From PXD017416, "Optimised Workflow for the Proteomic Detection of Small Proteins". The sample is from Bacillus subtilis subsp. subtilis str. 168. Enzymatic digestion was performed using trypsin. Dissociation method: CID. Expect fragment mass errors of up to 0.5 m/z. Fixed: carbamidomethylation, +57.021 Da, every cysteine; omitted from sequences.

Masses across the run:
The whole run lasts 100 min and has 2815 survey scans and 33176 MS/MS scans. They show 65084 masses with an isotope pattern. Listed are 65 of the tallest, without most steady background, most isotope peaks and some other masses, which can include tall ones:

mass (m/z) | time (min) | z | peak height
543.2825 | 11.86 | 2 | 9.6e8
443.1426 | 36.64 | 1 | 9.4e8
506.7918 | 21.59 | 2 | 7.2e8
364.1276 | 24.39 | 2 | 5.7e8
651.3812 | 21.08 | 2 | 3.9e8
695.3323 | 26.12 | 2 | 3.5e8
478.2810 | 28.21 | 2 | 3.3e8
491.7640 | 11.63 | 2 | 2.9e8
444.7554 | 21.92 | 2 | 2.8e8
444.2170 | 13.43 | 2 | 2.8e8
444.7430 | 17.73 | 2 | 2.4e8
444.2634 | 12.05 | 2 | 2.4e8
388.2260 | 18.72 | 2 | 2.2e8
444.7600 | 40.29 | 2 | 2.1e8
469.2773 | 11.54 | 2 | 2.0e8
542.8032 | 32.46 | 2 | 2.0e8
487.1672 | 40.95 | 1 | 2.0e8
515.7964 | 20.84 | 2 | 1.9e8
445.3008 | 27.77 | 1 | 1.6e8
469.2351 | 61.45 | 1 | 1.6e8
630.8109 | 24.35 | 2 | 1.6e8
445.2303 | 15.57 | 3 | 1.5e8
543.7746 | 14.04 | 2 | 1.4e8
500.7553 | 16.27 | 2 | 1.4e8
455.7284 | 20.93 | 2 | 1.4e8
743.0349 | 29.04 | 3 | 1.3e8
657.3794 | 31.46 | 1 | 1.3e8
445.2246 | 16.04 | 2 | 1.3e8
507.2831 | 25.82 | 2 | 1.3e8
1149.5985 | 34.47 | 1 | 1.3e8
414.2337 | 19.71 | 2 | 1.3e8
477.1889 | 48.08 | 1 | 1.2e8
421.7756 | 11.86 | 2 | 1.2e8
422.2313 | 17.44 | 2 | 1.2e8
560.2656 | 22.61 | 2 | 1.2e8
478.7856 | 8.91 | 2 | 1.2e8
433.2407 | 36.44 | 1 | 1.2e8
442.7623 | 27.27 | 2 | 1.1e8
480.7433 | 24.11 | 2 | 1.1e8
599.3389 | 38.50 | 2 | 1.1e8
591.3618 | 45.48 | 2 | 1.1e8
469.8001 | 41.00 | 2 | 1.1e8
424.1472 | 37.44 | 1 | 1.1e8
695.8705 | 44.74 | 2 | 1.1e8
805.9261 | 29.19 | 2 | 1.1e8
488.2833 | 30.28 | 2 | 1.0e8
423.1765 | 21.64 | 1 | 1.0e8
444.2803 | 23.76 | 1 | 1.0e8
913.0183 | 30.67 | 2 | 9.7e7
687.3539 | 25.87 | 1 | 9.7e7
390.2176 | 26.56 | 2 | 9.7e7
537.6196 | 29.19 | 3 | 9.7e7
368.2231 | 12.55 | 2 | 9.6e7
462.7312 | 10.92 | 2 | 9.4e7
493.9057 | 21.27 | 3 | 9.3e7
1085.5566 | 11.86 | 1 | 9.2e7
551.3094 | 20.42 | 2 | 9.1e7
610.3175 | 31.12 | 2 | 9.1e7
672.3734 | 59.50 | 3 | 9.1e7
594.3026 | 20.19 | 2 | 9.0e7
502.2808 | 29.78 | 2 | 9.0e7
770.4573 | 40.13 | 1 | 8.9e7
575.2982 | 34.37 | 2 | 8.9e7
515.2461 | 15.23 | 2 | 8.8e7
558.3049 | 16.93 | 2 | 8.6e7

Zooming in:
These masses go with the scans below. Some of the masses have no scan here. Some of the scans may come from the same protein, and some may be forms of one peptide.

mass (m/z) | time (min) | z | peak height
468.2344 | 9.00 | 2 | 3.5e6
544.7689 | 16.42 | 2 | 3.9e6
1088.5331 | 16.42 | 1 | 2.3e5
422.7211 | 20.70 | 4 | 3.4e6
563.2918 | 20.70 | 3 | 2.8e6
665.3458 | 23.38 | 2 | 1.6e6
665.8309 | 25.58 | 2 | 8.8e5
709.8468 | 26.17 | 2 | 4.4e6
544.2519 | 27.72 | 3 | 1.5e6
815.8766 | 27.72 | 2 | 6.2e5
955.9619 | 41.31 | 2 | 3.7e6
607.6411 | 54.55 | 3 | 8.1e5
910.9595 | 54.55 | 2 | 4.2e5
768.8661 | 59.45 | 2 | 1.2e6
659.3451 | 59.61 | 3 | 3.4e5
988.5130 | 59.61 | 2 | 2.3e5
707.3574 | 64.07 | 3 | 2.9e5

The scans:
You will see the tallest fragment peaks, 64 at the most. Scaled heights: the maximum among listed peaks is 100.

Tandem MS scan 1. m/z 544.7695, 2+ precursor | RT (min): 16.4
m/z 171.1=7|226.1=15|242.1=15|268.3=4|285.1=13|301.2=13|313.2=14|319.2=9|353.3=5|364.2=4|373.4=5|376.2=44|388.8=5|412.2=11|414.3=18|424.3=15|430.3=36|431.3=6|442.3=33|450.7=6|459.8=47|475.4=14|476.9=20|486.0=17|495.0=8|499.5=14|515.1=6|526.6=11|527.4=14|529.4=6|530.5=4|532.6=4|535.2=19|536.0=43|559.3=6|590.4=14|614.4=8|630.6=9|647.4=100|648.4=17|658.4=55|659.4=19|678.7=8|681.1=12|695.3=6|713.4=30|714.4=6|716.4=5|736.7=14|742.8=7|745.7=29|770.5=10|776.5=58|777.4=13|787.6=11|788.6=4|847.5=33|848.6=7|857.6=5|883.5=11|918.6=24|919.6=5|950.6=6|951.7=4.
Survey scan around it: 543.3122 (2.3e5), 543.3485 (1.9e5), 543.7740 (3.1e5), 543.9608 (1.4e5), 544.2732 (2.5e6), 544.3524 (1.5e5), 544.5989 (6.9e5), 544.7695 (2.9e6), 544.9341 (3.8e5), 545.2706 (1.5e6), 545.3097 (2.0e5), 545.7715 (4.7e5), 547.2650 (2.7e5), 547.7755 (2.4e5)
Candidates:
#1 GIAAEGDVGSGR - 99%
Source protein: Uncharacterized protein YlbA (ylbA, O34743)
Annotated peaks: b2 at 171.1; b3 at 242.1; y3-H2O at 301.2; b4 at 313.2; y3 at 319.2; y4 at 376.2; y8^2+ at 388.8; a5 at 414.3; b5-H2O at 424.3; b5 at 442.3; y10^2+ at 459.8; y5 at 475.4; precursor-H2O^2+ at 536.0; y6 at 590.4; b7 at 614.4; y7 at 647.4; y7 isotope at 648.4; b8-H2O at 695.3; b8 at 713.4; b8 isotope at 714.4; b9 at 770.5; y8 at 776.5; y8 isotope at 777.4; y9 at 847.5; y9 isotope at 848.6; b10 at 857.6; y10 at 918.6; y10 isotope at 919.6

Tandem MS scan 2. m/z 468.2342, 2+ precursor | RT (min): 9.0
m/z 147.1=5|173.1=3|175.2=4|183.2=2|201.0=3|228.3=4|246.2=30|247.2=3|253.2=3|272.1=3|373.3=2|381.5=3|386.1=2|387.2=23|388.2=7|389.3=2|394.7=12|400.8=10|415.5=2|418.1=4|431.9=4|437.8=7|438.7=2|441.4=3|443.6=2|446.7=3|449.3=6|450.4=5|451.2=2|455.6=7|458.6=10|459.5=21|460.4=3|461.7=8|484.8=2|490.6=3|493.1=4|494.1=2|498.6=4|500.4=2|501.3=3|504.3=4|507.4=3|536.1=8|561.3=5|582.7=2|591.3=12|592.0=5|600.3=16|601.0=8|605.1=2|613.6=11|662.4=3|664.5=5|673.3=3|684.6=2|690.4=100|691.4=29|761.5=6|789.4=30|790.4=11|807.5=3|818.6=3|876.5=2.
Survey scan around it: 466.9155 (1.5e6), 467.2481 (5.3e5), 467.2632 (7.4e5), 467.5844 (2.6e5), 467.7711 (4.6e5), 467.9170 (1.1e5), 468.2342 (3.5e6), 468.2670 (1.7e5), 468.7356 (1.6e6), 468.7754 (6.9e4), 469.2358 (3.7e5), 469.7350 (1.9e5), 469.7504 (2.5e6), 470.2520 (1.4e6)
Candidates:
#1 RDTMGEVK - 98%
Source protein: Fumarate hydratase class II (fumC, P07343)
Annotated peaks: y1 at 147.1; y2-H2O at 228.3; y2 at 246.2; b2 at 272.1; b3 at 373.3; precursor-H2O^2+ at 459.5; b4 at 504.3; b5 at 561.3; b6-NH3 at 673.3; b6 at 690.4; b6 isotope at 691.4; b7 at 789.4; b7 isotope at 790.4

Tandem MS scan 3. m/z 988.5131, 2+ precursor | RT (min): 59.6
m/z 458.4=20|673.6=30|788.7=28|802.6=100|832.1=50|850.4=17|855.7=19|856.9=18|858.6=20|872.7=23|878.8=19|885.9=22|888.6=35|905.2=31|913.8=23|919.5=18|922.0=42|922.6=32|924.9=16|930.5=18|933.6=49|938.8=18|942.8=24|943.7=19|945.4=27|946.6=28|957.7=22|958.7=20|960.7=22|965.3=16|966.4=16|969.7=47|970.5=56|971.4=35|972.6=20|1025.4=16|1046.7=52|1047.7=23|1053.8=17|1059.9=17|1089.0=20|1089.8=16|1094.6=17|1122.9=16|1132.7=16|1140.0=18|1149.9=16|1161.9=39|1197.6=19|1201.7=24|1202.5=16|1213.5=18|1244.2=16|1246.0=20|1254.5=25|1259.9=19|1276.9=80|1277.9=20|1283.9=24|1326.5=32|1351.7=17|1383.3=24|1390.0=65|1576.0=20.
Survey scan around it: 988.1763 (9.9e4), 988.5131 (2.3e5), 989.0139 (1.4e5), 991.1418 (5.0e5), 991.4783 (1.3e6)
Candidates:
#1 AELSWLDDLMESKGLIR - 99%
Source protein: Uncharacterized protein YlbA (ylbA, O34743)
Annotated peaks: y4 at 458.4; y6 at 673.6; y13^2+ or b14^2+ at 788.7; y7 at 802.6; y14^2+ at 832.1; y15^2+ at 888.6; b8 at 930.5; y8 at 933.6; y9 at 1046.7; y9 isotope at 1047.7; y10 at 1161.9; y11 at 1276.9; y11 isotope at 1277.9; y12 at 1390.0; y13 at 1576.0

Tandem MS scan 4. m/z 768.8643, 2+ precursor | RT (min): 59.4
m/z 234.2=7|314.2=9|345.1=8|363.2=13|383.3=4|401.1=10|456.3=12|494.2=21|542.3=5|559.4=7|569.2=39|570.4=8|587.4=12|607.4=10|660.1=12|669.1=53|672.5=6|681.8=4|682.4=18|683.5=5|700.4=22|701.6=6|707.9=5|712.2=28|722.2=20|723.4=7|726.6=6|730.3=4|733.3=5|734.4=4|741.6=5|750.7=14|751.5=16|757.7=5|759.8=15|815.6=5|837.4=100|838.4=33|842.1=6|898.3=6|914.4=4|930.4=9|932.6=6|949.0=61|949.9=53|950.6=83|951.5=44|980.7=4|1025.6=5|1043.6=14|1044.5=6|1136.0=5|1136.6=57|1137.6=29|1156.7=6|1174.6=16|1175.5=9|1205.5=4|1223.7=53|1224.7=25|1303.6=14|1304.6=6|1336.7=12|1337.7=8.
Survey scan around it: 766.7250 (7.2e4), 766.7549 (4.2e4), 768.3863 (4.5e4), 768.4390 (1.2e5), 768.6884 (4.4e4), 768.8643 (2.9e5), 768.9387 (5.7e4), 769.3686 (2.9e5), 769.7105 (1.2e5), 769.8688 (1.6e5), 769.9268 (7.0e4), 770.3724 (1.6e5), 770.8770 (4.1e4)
Compared with scan 3, this peptide measures about 439.30 Da lighter. The peaks in common include scan 3's b8. Shifted by that mass: that scan's y6 to 234.2 (y2 here), y7 to 363.2 (y3 here), y8 to 494.2 (y4 here), y9 to 607.4 (y5 here), y10 to 722.2 (y6 here).
Candidates:
#1 AELSWLDDLMESK - 99%
Source protein: Uncharacterized protein YlbA (ylbA, O34743)
Annotated peaks: y2 at 234.2; b3 at 314.2; y3-H2O at 345.1; y3 at 363.2; b4-H2O at 383.3; b4 at 401.1; y4 at 494.2; a5 at 559.4; y9^2+ or b5-H2O at 569.2; b5 at 587.4; y5 at 607.4; y11-H2O^2+ at 660.1; y11^2+ at 669.1; a6 at 672.5; b6-H2O at 682.4; b6-H2O isotope at 683.5; b6 at 700.4; y6 at 722.2; y6 isotope at 723.4; precursor-H2O^2+ at 759.8; b7 at 815.6; y7 at 837.4; y7 isotope at 838.4; b8 at 930.4; y8-H2O at 932.6; y8 at 950.6; y8 isotope at 951.5; b9-H2O at 1025.6; b9 at 1043.6; b9 isotope at 1044.5; y9 at 1136.6; y9 isotope at 1137.6; b10-H2O at 1156.7; b10 at 1174.6; b10 isotope at 1175.5; y10-H2O at 1205.5; y10 at 1223.7; y10 isotope at 1224.7; b11 at 1303.6; b11 isotope at 1304.6; y11 at 1336.7; y11 isotope at 1337.7

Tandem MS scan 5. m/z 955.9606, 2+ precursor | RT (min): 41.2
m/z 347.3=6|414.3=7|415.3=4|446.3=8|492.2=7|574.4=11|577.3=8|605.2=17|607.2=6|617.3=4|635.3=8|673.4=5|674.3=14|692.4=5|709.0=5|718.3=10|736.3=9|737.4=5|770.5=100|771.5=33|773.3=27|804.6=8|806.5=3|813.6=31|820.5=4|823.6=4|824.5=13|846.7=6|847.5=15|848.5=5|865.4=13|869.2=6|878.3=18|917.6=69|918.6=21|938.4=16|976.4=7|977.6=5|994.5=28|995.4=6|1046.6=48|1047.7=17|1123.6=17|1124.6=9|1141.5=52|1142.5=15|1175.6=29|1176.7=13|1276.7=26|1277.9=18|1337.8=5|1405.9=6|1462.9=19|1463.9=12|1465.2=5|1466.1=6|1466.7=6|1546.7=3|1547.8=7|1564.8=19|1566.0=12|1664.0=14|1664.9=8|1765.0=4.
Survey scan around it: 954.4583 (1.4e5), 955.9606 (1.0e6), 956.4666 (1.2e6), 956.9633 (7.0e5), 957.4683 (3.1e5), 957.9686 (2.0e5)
Candidates:
#1 GVEYGETEEFPVQVVTK - 90%
Source protein: Uncharacterized protein YlbA (ylbA, O34743)
Annotated peaks: y3 at 347.3; y4 at 446.3; y5 at 574.4; b6-H2O at 617.3; b6 at 635.3; y6 at 673.4; b7-H2O at 718.3; b7 at 736.3; b7 isotope at 737.4; y7 at 770.5; y7 isotope at 771.5; y14-H2O^2+ at 804.6; y14^2+ at 813.6; b8-H2O at 847.5; b8-H2O isotope at 848.5; b8 at 865.4; y15^2+ at 878.3; y8 at 917.6; y8 isotope at 918.6; b9-H2O at 976.4; b9-H2O isotope at 977.6; b9 at 994.5; b9 isotope at 995.4; y9 at 1046.6; y9 isotope at 1047.7; b10-H2O at 1123.6; b10-H2O isotope at 1124.6; b10 at 1141.5; b10 isotope at 1142.5; y10 at 1175.6; y10 isotope at 1176.7; y11 at 1276.7; y11 isotope at 1277.9; b12 at 1337.8; y12 at 1405.9; y13 at 1462.9; y13 isotope at 1463.9; b14-H2O at 1546.7; b14-NH3 at 1547.8; b14 at 1564.8; b14 isotope at 1566.0; b16 at 1765.0

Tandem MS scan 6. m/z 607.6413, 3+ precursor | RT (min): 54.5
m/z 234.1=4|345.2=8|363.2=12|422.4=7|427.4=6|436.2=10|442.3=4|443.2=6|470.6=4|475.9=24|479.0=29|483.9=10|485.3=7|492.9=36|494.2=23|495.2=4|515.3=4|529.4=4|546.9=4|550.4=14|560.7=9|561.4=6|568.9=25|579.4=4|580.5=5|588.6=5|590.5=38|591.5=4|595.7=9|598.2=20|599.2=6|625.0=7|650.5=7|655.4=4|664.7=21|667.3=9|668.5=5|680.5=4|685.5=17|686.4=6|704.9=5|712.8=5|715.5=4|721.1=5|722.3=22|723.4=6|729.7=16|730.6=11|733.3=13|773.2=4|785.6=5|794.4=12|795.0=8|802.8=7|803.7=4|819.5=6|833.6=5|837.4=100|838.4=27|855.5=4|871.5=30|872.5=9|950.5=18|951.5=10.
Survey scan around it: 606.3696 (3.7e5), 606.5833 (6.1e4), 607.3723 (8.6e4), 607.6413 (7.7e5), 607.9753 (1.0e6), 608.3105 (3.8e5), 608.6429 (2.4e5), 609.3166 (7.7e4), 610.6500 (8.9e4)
Compared with scan 4, this peptide measures about 284.19 Da heavier. The peaks in common include scan 4's y2, y3, y4, y6, y7 and y8. Shifted by that mass: scan 4's b3 to 598.2 (b6 here), b4 to 685.5 (b7 here), b5 to 871.5 (b8 here).
Candidates:
#1 GVKAELSWLDDLMESK - 99%
Source protein: Uncharacterized protein YlbA (ylbA, O34743)
Annotated peaks: y2 at 234.1; y3-H2O at 345.2; y3 at 363.2; b8^2+ at 436.2; y8^2+ at 475.9; b9-H2O^2+ at 483.9; b5 at 485.3; b9^2+ at 492.9; y4 at 494.2; y4 isotope at 495.2; b10^2+ at 550.4; y9^2+ at 568.9; b6 at 598.2; b6 isotope at 599.2; b12^2+ at 664.7; b7-H2O at 667.3; b7-H2O isotope at 668.5; b7 at 685.5; b7 isotope at 686.4; y6 at 722.3; y6 isotope at 723.4; b13^2+ at 729.7; y12^2+ at 733.3; b14^2+ at 794.4; y7 at 837.4; y7 isotope at 838.4; b8 at 871.5; b8 isotope at 872.5; y8 at 950.5; y8 isotope at 951.5

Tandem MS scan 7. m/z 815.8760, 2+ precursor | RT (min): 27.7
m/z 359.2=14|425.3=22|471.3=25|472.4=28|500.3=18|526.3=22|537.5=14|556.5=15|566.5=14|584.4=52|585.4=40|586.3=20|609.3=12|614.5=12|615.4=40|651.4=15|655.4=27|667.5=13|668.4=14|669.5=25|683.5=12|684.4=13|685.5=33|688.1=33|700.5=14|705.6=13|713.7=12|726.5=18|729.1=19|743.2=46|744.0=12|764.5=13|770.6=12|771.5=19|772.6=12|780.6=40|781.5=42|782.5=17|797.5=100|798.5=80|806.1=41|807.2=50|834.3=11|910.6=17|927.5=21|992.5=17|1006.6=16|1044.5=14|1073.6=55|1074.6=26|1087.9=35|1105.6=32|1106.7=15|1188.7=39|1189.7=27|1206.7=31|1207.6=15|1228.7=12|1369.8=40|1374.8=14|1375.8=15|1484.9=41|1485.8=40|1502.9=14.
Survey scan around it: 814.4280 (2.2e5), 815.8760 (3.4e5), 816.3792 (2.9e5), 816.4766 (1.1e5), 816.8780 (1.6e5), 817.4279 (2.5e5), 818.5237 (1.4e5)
Candidates:
#1 AGQWDYERVTYDK - 99%
Source protein: Uncharacterized protein YlbA (ylbA, O34743)
Annotated peaks: y3 or b4-H2O at 425.3; y4 at 526.3; y8^2+ at 537.5; b11^2+ at 685.5; y10^2+ at 688.1; b12^2+ or y11-H2O^2+ at 743.2; y6-NH3 at 764.5; y12^2+ at 780.6; y6 at 781.5; y6 isotope at 782.5; precursor-H2O^2+ at 807.2; y7 at 910.6; b8 at 1006.6; y8 at 1073.6; y8 isotope at 1074.6; b9 at 1105.6; b9 isotope at 1106.7; y9 at 1188.7; y9 isotope at 1189.7; b10 at 1206.7; b10 isotope at 1207.6; b11 at 1369.8; y10 at 1374.8; y10 isotope at 1375.8; b12 at 1484.9; b12 isotope at 1485.8; y11 at 1502.9

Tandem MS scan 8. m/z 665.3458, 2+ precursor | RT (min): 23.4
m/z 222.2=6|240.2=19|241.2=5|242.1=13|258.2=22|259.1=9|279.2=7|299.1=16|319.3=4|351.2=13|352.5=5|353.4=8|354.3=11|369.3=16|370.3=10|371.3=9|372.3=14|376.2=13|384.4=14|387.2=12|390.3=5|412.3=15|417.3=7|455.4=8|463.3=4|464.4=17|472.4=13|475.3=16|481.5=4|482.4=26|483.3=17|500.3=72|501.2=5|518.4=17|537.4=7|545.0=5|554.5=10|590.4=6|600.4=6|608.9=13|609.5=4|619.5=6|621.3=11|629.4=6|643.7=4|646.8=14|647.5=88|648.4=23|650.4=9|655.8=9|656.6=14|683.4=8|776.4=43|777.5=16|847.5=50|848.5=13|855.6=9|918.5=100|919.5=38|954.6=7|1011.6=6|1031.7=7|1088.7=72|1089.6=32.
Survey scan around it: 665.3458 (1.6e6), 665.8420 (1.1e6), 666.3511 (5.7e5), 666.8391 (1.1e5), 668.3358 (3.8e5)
Relative to scan 1, the neutral mass is about 241.15 Da heavier. The peaks in common include scan 1's y3, y4, y5, y6, y7, y8, y9 and y10. Moved by the same mass: scan 1's b2 to 412.3 (b4 here), b3 to 483.3 (b5 here), b4 to 554.5 (b6 here), b5 to 683.4 (b7 here), b7 to 855.6 (b9 here).
Candidates:
#1 IQGIAAEGDVGSGR - 99%
Source protein: Uncharacterized protein YlbA (ylbA, O34743)
Annotated peaks: b2 at 242.1; b3 at 299.1; y3 at 319.3; y4 at 376.2; a4 at 384.4; b4 at 412.3; a5 at 455.4; y5 at 475.3; b5 at 483.3; b6-NH3 at 537.4; y12^2+ at 545.0; b6 at 554.5; y6 at 590.4; y13^2+ at 608.9; y7-H2O at 629.4; y7 at 647.5; y7 isotope at 648.4; precursor-H2O^2+ at 656.6; b7 at 683.4; y8 at 776.4; y8 isotope at 777.5; y9 at 847.5; y9 isotope at 848.5; b9 at 855.6; y10 at 918.5; y10 isotope at 919.5; b10 at 954.6; b11 at 1011.6; y11 at 1031.7; y12 at 1088.7; y12 isotope at 1089.6

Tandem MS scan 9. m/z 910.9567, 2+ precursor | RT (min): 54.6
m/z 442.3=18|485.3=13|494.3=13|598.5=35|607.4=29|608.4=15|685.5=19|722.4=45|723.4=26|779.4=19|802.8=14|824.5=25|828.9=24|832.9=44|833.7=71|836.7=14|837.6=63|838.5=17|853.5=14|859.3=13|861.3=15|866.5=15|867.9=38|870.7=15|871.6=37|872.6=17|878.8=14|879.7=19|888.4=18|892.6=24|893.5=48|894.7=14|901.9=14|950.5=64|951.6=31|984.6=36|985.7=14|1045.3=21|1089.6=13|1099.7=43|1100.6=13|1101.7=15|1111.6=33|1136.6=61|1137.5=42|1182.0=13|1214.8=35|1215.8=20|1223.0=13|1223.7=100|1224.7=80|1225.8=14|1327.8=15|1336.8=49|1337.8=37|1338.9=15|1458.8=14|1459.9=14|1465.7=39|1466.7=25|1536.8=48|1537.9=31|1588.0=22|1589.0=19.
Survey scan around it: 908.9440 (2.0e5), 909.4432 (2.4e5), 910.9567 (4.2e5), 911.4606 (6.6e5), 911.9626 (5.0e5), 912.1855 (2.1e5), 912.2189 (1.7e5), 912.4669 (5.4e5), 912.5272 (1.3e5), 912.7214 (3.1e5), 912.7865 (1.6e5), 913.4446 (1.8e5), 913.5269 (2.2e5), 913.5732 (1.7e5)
Same neutral mass as scan 6, in a different charge state and at about the same time. The peaks in common include scan 6's b5, b6, b7, b8, y4, y6, y7 and y8.
Candidates:
#1 GVKAELSWLDDLMESK - 99%
Source protein: Uncharacterized protein YlbA (ylbA, O34743)
Annotated peaks: b5 at 485.3; y4 at 494.3; b6 at 598.5; y5 at 607.4; b7 at 685.5; y6 at 722.4; y6 isotope at 723.4; y14^2+ at 832.9; y7 at 837.6; y7 isotope at 838.5; b8-H2O at 853.5; b8 at 871.6; b8 isotope at 872.6; precursor-H2O^2+ at 901.9; y8 at 950.5; y8 isotope at 951.6; b9 at 984.6; b9 isotope at 985.7; b10 at 1099.7; b10 isotope at 1100.6; y9 at 1136.6; y9 isotope at 1137.5; b11 at 1214.8; b11 isotope at 1215.8; y10 at 1223.7; y10 isotope at 1224.7; b12 at 1327.8; y11 at 1336.8; y11 isotope at 1337.8; b13 at 1458.8; b13 isotope at 1459.9; y12 at 1465.7; y12 isotope at 1466.7; y13 at 1536.8; y13 isotope at 1537.9; b14 at 1588.0; b14 isotope at 1589.0

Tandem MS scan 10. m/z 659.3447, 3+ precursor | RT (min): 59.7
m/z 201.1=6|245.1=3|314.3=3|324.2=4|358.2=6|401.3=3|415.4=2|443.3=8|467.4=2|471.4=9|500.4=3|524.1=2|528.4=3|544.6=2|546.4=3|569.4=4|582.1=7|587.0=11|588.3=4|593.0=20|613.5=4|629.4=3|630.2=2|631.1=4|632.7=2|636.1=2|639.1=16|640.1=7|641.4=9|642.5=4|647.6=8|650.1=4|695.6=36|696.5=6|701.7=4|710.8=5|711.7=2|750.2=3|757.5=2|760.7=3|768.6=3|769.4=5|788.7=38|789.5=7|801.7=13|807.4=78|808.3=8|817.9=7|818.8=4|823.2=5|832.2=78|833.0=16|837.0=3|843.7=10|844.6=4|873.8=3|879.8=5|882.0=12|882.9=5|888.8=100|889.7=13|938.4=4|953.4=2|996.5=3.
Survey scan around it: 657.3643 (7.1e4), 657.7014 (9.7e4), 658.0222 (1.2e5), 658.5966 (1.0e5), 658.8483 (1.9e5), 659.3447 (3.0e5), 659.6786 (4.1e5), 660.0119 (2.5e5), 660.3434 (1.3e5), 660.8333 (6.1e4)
Candidates:
#1 AELSWLDDLMESKGLIR - 99%
Source protein: Uncharacterized protein YlbA (ylbA, O34743)
Annotated peaks: b3 at 314.3; y8^2+ at 467.4; y15^3+ at 593.0; y11^2+ at 639.1; y12^2+ at 695.6; y13^2+ or b14^2+ at 788.7; y14^2+ at 832.2; y15^2+ at 888.8

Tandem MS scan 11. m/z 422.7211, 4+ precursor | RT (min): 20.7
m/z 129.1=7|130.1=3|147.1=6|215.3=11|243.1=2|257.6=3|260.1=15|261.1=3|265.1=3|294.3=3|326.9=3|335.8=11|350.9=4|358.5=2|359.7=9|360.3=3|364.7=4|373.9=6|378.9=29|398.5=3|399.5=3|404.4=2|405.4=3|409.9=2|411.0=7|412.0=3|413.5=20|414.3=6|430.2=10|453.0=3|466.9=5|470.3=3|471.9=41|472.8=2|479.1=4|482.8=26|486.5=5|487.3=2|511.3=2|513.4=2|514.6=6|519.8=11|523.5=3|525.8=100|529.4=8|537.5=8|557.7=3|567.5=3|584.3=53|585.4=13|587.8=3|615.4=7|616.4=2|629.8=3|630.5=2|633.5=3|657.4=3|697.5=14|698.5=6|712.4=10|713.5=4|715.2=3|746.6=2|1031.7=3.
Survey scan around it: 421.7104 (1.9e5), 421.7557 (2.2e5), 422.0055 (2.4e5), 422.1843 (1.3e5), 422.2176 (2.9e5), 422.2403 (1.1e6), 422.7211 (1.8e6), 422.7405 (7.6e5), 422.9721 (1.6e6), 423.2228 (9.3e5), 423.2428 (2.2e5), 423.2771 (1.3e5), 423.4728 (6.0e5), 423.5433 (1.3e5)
Candidates:
#1 IERDTMGEVKVPADK - 99%
Source protein: Fumarate hydratase class II (fumC, P07343)
Annotated peaks: y1 at 147.1; b2 at 243.1; b4^2+ at 257.6; y7^2+ at 378.9; y4 at 430.2; b8^2+ at 466.9; y9^2+ at 471.9; y13^3+ at 482.8; y5-H2O at 511.3; y14-H2O^3+ at 519.8; y14^3+ at 525.8; y5 at 529.4; y10^2+ at 537.5; b5 at 615.4; b5 isotope at 616.4; b11^2+ at 629.8; y6 at 657.4; b9 at 1031.7

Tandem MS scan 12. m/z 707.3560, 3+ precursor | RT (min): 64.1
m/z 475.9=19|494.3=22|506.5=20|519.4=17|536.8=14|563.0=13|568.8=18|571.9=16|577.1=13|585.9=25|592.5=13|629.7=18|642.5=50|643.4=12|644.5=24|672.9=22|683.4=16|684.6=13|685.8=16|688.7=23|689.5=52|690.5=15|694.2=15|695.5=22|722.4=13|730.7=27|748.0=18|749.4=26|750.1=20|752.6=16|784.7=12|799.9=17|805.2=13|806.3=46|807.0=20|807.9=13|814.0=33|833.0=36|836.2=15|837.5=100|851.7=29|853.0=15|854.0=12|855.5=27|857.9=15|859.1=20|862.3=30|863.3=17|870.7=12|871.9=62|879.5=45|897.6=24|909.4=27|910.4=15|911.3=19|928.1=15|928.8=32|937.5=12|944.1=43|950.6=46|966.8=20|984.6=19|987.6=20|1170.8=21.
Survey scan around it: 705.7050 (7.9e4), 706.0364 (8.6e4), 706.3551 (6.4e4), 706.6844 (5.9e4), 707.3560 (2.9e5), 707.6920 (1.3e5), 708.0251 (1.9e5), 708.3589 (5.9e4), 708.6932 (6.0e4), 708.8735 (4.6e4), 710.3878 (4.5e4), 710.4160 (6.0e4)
Compared with scan 6, this peptide measures about 299.14 Da heavier. Recurring here: scan 6's y4, y6, y7, y8, y8^2+ and y9^2+. Shifted by that mass, divided by the ion's charge: that scan's b6 to 897.6 (b9 here), b7 to 984.6 (b10 here), b8^2+ to 585.9 (b11^2+ here), b9^2+ to 642.5 (b12^2+ here), b12^2+ to 814.0 (b15^2+ here).
Candidates:
#1 GLEGVKAELSWLDDLMESK - 99%
Source protein: Uncharacterized protein YlbA (ylbA, O34743)
Annotated peaks: y8^2+ at 475.9; y4 at 494.3; y9^2+ at 568.8; b11^2+ at 585.9; b12^2+ at 642.5; y6 at 722.4; b15^2+ at 814.0; y14^2+ at 833.0; y7 at 837.5; b16^2+ at 879.5; b9 at 897.6; y16^2+ at 911.3; b17^2+ at 944.1; y8 at 950.6; b10 at 984.6; b18^2+ at 987.6

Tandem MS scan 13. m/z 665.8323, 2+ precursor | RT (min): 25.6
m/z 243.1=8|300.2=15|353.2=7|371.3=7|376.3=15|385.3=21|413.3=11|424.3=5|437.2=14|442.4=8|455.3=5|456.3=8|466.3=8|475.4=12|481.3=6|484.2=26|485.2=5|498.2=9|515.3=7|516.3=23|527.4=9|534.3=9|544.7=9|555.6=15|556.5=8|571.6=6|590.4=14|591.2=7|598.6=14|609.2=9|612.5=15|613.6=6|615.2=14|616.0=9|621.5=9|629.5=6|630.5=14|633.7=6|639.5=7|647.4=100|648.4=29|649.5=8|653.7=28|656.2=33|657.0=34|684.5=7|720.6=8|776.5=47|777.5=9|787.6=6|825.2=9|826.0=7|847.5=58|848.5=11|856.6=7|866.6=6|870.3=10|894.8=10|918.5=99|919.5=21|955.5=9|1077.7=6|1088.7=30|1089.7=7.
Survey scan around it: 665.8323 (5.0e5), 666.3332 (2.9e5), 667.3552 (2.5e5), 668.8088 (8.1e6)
Compared with scan 8, this peptide measures about 0.97 Da heavier. The peaks in common include that scan's y4, y5, y6, y7, y8, y9, y10 and y12.
Candidates:
#1 IQ(+0.98)GIAAEGDVGSGR - 98%
Source protein: Uncharacterized protein YlbA (ylbA, O34743)
Annotated peaks: b2 at 243.1; b3 at 300.2; y4 at 376.3; a4 at 385.3; b4 at 413.3; y9^2+ at 424.3; a5 at 456.3; b5-H2O at 466.3; y5 at 475.4; y11^2+ at 516.3; a6 at 527.4; y6 at 590.4; y6 isotope at 591.2; y7-H2O at 629.5; y7 at 647.4; y7 isotope at 648.4; precursor-H2O^2+ at 657.0; b7 at 684.5; y8 at 776.5; y8 isotope at 777.5; y9 at 847.5; y9 isotope at 848.5; b9 at 856.6; y10 at 918.5; y10 isotope at 919.5; b10 at 955.5; y12 at 1088.7; y12 isotope at 1089.7

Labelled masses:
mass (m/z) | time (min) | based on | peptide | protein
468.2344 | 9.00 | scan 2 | RDTMGEVK | fumC
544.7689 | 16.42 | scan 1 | GIAAEGDVGSGR | ylbA
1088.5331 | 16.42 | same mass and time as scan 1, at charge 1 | GIAAEGDVGSGR | ylbA
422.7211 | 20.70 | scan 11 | IERDTMGEVKVPADK | fumC
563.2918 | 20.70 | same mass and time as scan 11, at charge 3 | IERDTMGEVKVPADK | fumC
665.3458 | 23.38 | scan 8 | IQGIAAEGDVGSGR | ylbA
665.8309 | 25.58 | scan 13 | IQ(+0.98)GIAAEGDVGSGR | ylbA
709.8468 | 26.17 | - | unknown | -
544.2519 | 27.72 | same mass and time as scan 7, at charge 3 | AGQWDYERVTYDK | ylbA
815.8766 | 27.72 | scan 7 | AGQWDYERVTYDK | ylbA
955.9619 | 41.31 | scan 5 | GVEYGETEEFPVQVVTK | ylbA
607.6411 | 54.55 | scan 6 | GVKAELSWLDDLMESK | ylbA
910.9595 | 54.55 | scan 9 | GVKAELSWLDDLMESK | ylbA
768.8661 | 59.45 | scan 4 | AELSWLDDLMESK | ylbA
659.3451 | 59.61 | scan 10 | AELSWLDDLMESKGLIR | ylbA
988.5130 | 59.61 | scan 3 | AELSWLDDLMESKGLIR | ylbA
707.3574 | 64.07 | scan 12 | GLEGVKAELSWLDDLMESK | ylbA

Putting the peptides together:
- Scans 1, 3, 4, 5, 6, 7, 8, 9, 10, 12 and 13: 8 peptides of Uncharacterized protein YlbA (ylbA, O34743). These scans cover residues 8-43, 56-69 and 87-103 of its 120 residues.
- Scans 2 and 11: 2 peptides of Fumarate hydratase class II (fumC, P07343). These scans cover residues 5-19 of its 462 residues.